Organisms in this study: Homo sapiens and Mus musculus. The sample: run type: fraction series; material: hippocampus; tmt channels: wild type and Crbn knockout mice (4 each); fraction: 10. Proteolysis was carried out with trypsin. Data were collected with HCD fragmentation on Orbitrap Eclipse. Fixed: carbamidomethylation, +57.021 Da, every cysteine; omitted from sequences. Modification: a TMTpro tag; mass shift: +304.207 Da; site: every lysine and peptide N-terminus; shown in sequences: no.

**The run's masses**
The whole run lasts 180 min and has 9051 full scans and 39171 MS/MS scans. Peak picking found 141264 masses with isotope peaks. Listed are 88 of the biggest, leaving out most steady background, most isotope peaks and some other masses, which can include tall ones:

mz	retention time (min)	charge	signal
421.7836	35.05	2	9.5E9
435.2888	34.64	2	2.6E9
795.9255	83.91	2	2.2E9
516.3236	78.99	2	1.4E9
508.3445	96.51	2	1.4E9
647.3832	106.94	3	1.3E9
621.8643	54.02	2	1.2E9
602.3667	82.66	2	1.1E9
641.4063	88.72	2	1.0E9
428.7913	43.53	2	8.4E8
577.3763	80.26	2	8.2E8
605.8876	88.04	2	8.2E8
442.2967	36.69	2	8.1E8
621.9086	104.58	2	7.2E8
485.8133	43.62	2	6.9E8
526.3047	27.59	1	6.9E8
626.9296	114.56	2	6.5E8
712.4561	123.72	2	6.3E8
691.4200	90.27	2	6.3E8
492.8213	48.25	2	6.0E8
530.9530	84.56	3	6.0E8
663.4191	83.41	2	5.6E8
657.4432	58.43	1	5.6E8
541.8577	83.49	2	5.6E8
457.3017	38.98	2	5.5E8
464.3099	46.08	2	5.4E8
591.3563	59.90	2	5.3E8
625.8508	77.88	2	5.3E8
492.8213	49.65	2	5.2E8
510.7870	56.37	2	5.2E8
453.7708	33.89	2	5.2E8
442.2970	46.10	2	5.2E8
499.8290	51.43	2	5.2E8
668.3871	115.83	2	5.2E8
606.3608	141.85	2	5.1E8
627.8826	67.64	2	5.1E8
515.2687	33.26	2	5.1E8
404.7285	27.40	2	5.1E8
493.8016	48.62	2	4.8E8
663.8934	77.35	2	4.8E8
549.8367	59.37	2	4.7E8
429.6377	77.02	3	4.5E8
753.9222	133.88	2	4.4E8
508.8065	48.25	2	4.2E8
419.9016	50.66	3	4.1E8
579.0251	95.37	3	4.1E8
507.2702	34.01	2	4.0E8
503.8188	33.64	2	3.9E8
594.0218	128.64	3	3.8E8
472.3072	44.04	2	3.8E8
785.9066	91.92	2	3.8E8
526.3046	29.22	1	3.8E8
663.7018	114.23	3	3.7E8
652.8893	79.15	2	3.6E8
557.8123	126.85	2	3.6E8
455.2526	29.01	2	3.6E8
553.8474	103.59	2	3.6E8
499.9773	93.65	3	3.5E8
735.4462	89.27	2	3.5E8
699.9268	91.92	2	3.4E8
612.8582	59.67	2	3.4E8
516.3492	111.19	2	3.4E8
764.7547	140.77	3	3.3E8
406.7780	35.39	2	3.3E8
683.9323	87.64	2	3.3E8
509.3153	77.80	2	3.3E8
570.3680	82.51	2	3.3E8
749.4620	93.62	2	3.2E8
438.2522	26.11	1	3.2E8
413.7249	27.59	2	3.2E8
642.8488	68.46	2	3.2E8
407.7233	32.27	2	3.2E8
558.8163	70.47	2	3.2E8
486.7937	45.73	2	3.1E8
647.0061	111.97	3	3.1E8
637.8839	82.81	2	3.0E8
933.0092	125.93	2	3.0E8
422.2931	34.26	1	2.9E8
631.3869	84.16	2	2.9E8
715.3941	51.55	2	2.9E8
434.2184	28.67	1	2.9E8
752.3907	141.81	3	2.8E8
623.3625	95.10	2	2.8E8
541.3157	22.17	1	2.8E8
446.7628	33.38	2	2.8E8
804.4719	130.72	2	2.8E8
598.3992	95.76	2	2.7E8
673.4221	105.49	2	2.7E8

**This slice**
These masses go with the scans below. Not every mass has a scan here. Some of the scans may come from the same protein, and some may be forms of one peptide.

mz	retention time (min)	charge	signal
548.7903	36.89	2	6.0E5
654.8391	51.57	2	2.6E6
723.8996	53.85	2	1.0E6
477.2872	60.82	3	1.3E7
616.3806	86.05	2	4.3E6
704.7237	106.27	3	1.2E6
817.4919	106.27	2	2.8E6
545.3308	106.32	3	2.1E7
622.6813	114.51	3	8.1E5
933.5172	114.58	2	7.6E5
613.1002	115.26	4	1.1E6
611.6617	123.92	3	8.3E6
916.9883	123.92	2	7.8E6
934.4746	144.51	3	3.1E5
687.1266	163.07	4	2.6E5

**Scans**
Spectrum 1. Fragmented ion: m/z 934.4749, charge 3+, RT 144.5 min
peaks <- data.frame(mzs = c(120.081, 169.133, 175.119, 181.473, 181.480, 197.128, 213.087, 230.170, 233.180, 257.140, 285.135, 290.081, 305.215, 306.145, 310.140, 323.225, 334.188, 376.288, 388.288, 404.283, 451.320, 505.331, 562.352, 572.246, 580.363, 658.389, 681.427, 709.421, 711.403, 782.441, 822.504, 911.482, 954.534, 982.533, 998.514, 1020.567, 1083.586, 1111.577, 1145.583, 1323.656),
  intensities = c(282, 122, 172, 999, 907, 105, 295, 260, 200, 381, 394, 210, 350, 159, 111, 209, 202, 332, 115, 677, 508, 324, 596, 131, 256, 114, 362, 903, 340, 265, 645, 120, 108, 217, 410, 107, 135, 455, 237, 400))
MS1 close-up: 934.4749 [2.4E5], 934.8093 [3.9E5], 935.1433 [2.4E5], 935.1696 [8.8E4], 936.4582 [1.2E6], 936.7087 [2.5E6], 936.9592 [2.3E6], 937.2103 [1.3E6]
Annotation: y(1) = 451.320, y(2) = 580.363, y(3) = 711.403, y(4) = 782.441, y(5) = 911.482, y(6) = 998.514, y(7) = 1145.583, b(1) = 404.283, b(2) = 505.331, b(3) = 562.352, b(4) = 709.421, b(5) = 822.504, b(6) = 982.533, b(7) = 1111.577, b(9) = 1323.656, a(1) = 376.288, a(4) = 681.427, a(6) = 954.534, a(7) = 1083.586, int. PV-CO = 169.133, int. PV = 197.128, int. PD = 213.087, int. HF-CO = 257.140, int. HF = 285.135, int. CE = 290.081, int. TGF = 306.145, int. PDP = 310.140, int. PVH = 334.188, F immonium = 120.081, tag ion = 305.215
Proposed sequence: VTGFLCEPDPVHFSEAMEK
Match confidence: 99%
From: Alpha-1,3/1,6-mannosyltransferase ALG2 (Alg2, Q9DBE8)

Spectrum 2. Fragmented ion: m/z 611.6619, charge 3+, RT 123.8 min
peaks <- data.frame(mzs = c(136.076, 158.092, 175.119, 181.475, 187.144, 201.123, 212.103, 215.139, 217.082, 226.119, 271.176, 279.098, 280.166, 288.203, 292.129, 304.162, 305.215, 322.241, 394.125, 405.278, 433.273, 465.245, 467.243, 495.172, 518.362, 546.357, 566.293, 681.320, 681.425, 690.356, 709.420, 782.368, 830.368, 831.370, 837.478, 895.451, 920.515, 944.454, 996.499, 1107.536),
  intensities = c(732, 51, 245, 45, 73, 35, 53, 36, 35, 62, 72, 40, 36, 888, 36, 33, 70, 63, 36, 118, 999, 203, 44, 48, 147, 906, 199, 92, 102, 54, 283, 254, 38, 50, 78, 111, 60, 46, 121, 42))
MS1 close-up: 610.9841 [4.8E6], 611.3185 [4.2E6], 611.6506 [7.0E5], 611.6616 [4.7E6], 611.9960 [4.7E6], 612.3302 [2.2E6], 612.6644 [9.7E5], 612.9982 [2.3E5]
Annotation: y(1) = 175.119, y(2) = 288.203, y(4) = 566.293, y(5) = 681.320, y(6) = 782.368, y(7) = 895.451, y(8) = 996.499, b(1) = 433.273, b(2) = 546.357, b(3) = 709.420, b(4) = 837.478, y(1)-NH3 = 158.092, y(2)-NH3 = 271.176, y(9)-NH3 = 1107.536, b(5)-H2O = 920.515, a(1) = 405.278, a(2) = 518.362, a(3) = 681.425, int. TL-CO = 187.144, int. TL = 215.139, int. TD = 217.082, int. DY = 279.098, int. YQ = 292.129, int. DYD = 394.125, int. TDYD = 495.172, Y immonium = 136.076, tag ion = 305.215
Proposed sequence: QLYQTLTDYDIR
Match confidence: 99%
From: Casein kinase II subunit alpha (Csnk2a1, Q60737) (or a close relative)

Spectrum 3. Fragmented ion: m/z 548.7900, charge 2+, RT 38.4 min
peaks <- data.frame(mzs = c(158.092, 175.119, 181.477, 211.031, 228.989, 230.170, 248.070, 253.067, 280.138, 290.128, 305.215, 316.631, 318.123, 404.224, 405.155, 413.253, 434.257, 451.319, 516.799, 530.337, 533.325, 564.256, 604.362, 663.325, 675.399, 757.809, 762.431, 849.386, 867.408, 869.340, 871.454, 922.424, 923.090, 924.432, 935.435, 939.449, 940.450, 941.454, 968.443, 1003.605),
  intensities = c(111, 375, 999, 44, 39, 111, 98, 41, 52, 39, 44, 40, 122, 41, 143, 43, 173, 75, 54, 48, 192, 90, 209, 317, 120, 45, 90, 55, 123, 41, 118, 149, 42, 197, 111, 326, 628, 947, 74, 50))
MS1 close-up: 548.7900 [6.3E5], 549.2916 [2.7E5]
Annotation: y(1) = 175.119, y(5) = 564.256, y(6) = 663.325, b(1) = 434.257, b(2) = 533.325, b(3) = 604.362, b(4) = 675.399, b(5) = 762.431, y(1)-NH3 = 158.092, y(2)-NH3 = 318.123, y(3)-NH3 = 405.155, tag ion = 305.215
Proposed sequence: EVAASCR
Match confidence: 99%
From: Transmembrane protein 132B (Tmem132b, F7BAB2)

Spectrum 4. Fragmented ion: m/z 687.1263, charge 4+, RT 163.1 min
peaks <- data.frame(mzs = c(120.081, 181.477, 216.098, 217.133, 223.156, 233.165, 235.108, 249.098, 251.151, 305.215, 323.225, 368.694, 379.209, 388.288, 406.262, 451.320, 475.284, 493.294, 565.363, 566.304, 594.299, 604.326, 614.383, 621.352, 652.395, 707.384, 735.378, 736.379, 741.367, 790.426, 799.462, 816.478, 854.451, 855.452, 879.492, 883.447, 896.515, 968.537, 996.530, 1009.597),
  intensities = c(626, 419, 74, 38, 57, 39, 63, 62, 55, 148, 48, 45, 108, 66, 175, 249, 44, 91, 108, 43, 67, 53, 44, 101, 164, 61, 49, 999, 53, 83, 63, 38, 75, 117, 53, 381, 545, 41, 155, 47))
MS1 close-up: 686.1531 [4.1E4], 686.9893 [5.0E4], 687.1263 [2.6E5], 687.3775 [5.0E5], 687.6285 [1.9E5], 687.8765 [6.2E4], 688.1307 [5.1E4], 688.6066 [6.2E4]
Annotation: y(1) = 451.320, y(2) = 565.363, y(3) = 652.395, y(4) = 799.462, y(5) = 896.515, y(6) = 1009.597, b(1) = 406.262, b(2) = 493.294, b(3) = 621.352, b(4) = 736.379, b(5) = 883.447, b(6) = 996.530, y(5)-NH3 = 879.492, b(2)-H2O = 475.284, b(3)-NH3 = 604.326, a(5) = 855.452, a(6) = 968.537, int. SQ = 216.098, int. HL-CO = 223.156, int. FS = 235.108, int. HL = 251.151, int. LQH = 379.209, F immonium = 120.081, tag ion = 305.215
Proposed sequence: TSQDFLFSQLQHLPFSNK
Match confidence: 99%
From: MKIAA0225 protein (Nup205, Q6ZQG1)

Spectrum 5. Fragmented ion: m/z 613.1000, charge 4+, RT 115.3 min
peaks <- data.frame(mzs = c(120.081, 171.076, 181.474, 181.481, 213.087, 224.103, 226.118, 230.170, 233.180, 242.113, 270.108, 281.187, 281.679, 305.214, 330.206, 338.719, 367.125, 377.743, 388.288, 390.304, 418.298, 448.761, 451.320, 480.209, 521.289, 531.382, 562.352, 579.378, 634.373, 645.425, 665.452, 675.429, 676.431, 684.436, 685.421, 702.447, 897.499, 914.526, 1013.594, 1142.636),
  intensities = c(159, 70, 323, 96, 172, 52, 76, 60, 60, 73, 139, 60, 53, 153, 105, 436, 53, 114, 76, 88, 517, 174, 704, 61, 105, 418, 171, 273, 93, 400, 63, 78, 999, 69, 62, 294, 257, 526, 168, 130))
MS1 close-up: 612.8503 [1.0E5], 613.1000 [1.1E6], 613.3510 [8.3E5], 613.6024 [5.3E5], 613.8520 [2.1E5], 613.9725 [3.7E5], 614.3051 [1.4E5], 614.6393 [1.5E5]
Annotation: y(1) = 451.320, y(2) = 579.378, y(3) = 676.431, y(3)^2 = 338.719, b(1) = 418.298, b(2) = 531.382, b(3) = 645.425, b(4) = 702.447, b(6) = 914.526, b(7) = 1013.594, b(8) = 1142.636, y(2)-NH3 = 562.352, y(2)-NH3^2 = 281.679, y(3)-NH3^2 = 330.206, b(4)-H2O = 684.436, b(4)-NH3 = 685.421, b(6)-NH3 = 897.499, a(1) = 390.304, int. PD = 213.087, int. PQ = 226.118, int. GPD = 270.108, tag ion = 305.214
Proposed sequence: LLNGPDVETGTSTAIPQK
Match confidence: 99%
From: Putative divalent cation/proton antiporter TMEM165 (Tmem165, P52875)

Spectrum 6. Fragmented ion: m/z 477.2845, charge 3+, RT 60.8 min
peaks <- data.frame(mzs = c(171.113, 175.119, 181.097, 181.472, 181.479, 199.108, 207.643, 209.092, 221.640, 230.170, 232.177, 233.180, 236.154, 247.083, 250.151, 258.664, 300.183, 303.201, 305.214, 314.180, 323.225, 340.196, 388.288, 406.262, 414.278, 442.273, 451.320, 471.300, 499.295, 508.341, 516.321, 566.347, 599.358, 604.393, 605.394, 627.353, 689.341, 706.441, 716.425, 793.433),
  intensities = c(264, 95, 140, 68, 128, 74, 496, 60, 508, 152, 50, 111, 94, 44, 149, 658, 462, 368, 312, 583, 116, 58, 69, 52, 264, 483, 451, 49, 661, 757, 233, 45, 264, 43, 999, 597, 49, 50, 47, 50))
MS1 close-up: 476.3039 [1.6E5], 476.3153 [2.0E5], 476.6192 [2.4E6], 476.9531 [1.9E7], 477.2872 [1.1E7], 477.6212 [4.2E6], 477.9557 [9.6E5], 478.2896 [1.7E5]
Annotation: y(1) = 451.320, y(2) = 508.341, y(3) = 605.394, y(3)^2 = 303.201, y(4) = 706.441, b(1) = 442.273, b(1)^2 = 221.640, b(2) = 499.295, b(2)^2 = 250.151, b(3) = 627.353, b(3)^2 = 314.180, a(1) = 414.278, a(2) = 471.300, a(3) = 599.358, int. PT-CO = 171.113, int. PT-H2O = 181.097, int. PT = 199.108, tag ion = 305.214
Proposed sequence: HGQPTPGK
Match confidence: 99%
From: WASH complex subunit 2 (Washc2, Q6PGL7)

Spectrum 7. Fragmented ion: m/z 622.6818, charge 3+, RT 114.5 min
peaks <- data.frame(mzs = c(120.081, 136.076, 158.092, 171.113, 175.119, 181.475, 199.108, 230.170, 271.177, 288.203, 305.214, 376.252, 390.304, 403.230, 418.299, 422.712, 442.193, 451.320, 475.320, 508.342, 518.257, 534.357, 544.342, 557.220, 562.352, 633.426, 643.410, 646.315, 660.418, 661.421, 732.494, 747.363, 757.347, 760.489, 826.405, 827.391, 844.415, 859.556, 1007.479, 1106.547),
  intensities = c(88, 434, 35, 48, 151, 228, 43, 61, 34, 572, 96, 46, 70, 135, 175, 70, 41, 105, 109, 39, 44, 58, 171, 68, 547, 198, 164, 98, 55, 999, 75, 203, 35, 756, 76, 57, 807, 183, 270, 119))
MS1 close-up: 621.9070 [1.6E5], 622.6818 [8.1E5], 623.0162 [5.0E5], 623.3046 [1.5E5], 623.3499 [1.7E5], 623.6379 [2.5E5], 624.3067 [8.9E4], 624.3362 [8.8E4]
Annotation: y(1) = 175.119, y(2) = 288.203, y(3) = 403.230, y(4) = 518.257, y(5) = 646.315, y(6) = 747.363, y(7) = 844.415, y(7)^2 = 422.712, y(8) = 1007.479, y(9) = 1106.547, b(1) = 418.299, b(2) = 475.320, b(3) = 562.352, b(4) = 661.421, b(5) = 760.489, b(6) = 859.556, y(1)-NH3 = 158.092, y(2)-NH3 = 271.177, y(7)-H2O = 826.405, y(7)-NH3 = 827.391, b(3)-H2O = 544.342, b(4)-H2O = 643.410, a(1) = 390.304, a(3) = 534.357, a(4) = 633.426, a(5) = 732.494, int. PT-CO = 171.113, int. PT = 199.108, int. PTQD = 442.193, int. PTQDD = 557.220, Y immonium = 136.076, tag ion = 305.214
Proposed sequence: IGSVVVYPTQDDLR
Match confidence: 99%
From: Transmembrane protein 132B (Tmem132b, F7BAB2)

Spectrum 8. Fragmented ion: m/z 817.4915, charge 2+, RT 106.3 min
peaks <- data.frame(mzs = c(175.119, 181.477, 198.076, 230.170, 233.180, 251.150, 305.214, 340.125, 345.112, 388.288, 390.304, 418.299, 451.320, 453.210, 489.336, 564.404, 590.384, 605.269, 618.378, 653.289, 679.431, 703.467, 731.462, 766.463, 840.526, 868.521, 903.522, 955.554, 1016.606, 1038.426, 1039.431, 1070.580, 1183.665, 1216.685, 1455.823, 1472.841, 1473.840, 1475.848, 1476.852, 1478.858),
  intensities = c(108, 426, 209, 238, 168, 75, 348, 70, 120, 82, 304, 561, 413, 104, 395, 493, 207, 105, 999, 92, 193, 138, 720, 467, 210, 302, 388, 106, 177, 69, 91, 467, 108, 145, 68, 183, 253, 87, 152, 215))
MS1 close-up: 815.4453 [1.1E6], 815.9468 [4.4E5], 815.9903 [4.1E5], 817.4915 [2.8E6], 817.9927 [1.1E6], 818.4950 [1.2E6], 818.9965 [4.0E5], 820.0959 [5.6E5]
Annotation: y(1) = 451.320, y(2) = 564.404, y(3) = 679.431, y(4) = 766.463, y(5) = 903.522, y(6) = 1016.606, y(8) = 1216.685, b(1) = 418.299, b(2) = 489.336, b(3) = 618.378, b(4) = 731.462, b(5) = 868.521, b(6) = 955.554, b(7) = 1070.580, b(8) = 1183.665, a(1) = 390.304, a(3) = 590.384, a(4) = 703.467, a(5) = 840.526, int. LH = 251.150, int. HSD = 340.125, int. LHSD = 453.210, tag ion = 305.214
Proposed sequence: LAELHSDLK
Match confidence: 99%
From: Alpha-2-macroglobulin receptor-associated protein (Lrpap1, P55302)

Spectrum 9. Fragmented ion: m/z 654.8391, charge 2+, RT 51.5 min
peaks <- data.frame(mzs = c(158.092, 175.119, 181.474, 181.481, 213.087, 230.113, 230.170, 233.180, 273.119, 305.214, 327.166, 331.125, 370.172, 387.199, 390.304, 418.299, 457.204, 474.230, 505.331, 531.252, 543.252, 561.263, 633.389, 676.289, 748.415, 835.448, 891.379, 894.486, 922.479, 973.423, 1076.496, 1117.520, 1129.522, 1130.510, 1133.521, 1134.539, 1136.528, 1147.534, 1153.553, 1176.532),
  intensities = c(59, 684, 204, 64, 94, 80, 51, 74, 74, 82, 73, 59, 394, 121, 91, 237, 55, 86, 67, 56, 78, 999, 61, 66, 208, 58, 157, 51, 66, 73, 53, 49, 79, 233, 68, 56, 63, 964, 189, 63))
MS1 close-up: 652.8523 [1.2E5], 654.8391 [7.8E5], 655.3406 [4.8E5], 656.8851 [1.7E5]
Annotation: y(1) = 175.119, y(3) = 387.199, y(4) = 474.230, y(5) = 561.263, y(6) = 676.289, y(8) = 891.379, b(1) = 418.299, b(2) = 505.331, b(3) = 633.389, b(4) = 748.415, b(5) = 835.448, b(6) = 922.479, y(1)-NH3 = 158.092, y(2)-NH3 = 273.119, y(3)-NH3 = 370.172, y(4)-NH3 = 457.204, y(5)-H2O = 543.252, a(1) = 390.304, a(6) = 894.486, int. PD = 213.087, int. SQD = 331.125, tag ion = 305.214
Proposed sequence: LSQDSSPDR
Match confidence: 99%
From: Rho guanine nucleotide exchange factor 10 (Arhgef10, Q8C033)

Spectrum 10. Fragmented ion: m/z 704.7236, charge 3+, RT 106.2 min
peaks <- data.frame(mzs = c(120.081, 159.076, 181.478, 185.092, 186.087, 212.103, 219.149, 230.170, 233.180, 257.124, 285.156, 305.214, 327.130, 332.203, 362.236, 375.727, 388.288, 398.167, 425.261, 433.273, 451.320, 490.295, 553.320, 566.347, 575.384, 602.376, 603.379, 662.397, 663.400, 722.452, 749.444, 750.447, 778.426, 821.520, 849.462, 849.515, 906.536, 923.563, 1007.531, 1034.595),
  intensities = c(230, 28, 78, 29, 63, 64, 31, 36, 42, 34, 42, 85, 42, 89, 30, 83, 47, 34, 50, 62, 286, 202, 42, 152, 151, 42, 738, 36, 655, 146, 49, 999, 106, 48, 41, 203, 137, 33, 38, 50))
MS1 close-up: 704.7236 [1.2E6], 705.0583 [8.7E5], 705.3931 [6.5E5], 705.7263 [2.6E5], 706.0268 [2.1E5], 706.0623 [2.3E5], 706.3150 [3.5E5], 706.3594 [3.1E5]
Annotation: y(1) = 451.320, y(2) = 566.347, y(3) = 663.400, y(3)^2 = 332.203, y(4) = 778.426, y(5) = 849.462, y(7) = 1007.531, b(1) = 362.236, b(2) = 433.273, b(3) = 490.295, b(4) = 603.379, b(5) = 750.447, b(6) = 849.515, b(7) = 906.536, b(8) = 1034.595, a(4) = 575.384, a(5) = 722.452, a(6) = 821.520, int. GT = 159.076, int. GQ = 186.087, int. GQA = 257.124, int. VGQ = 285.156, F immonium = 120.081, tag ion = 305.214
Proposed sequence: GAGLFVGQAGTADPDK
Match confidence: 99%
From: Collagen alpha-1(XVIII) chain (Col18a1, P39061)

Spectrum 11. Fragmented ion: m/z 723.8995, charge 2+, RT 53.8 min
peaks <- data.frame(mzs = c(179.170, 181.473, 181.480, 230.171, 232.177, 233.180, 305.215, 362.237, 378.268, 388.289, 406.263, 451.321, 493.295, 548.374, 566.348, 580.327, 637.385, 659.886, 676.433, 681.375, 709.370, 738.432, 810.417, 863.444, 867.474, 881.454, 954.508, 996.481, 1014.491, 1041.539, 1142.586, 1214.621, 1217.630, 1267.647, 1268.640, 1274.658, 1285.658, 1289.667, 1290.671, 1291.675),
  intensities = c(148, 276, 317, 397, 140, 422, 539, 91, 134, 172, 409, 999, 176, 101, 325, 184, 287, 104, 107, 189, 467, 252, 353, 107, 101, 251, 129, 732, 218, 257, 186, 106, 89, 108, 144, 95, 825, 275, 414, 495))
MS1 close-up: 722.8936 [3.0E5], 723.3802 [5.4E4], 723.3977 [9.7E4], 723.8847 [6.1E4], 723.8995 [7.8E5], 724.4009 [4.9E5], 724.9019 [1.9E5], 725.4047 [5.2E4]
Annotation: y(1) = 451.321, y(2) = 566.348, y(3) = 637.385, y(4) = 738.432, y(5) = 867.474, y(6) = 954.508, y(7) = 1041.539, b(1) = 406.263, b(2) = 493.295, b(3) = 580.327, b(4) = 709.370, b(5) = 810.417, b(6) = 881.454, b(7) = 996.481, b(6)-H2O = 863.444, a(1) = 378.268, a(4) = 681.375, tag ion = 305.215
Proposed sequence: TSSETADK
Match confidence: 99%
From: Calpain-7 (Capn7, Q9R1S8)

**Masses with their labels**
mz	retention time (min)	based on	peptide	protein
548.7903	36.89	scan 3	EVAASCR	Tmem132b
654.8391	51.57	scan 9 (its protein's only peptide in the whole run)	LSQDSSPDR	Arhgef10 (rests on one peptide)
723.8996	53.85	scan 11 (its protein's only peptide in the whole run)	TSSETADK	Capn7 (rests on one peptide)
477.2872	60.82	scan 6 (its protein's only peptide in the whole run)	HGQPTPGK	Washc2 (rests on one peptide)
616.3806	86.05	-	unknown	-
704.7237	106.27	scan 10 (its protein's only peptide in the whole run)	GAGLFVGQAGTADPDK	Col18a1 (rests on one peptide)
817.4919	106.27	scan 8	LAELHSDLK	Lrpap1
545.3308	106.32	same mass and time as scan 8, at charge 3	LAELHSDLK	Lrpap1
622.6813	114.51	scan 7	IGSVVVYPTQDDLR	Tmem132b
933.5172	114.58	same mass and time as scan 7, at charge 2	IGSVVVYPTQDDLR	Tmem132b
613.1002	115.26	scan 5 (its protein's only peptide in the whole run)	LLNGPDVETGTSTAIPQK	Tmem165 (rests on one peptide)
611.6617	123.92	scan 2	QLYQTLTDYDIR	Csnk2a1 (or a close relative)
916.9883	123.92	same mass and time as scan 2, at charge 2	QLYQTLTDYDIR	Csnk2a1 (or a close relative)
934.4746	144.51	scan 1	VTGFLCEPDPVHFSEAMEK	Alg2
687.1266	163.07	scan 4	TSQDFLFSQLQHLPFSNK	Nup205

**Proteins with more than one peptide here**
- Scans 3 and 7: 2 peptides of Transmembrane protein 132B (Tmem132b, F7BAB2). These scans cover residues 172-178 and 262-275 of its 1078 residues.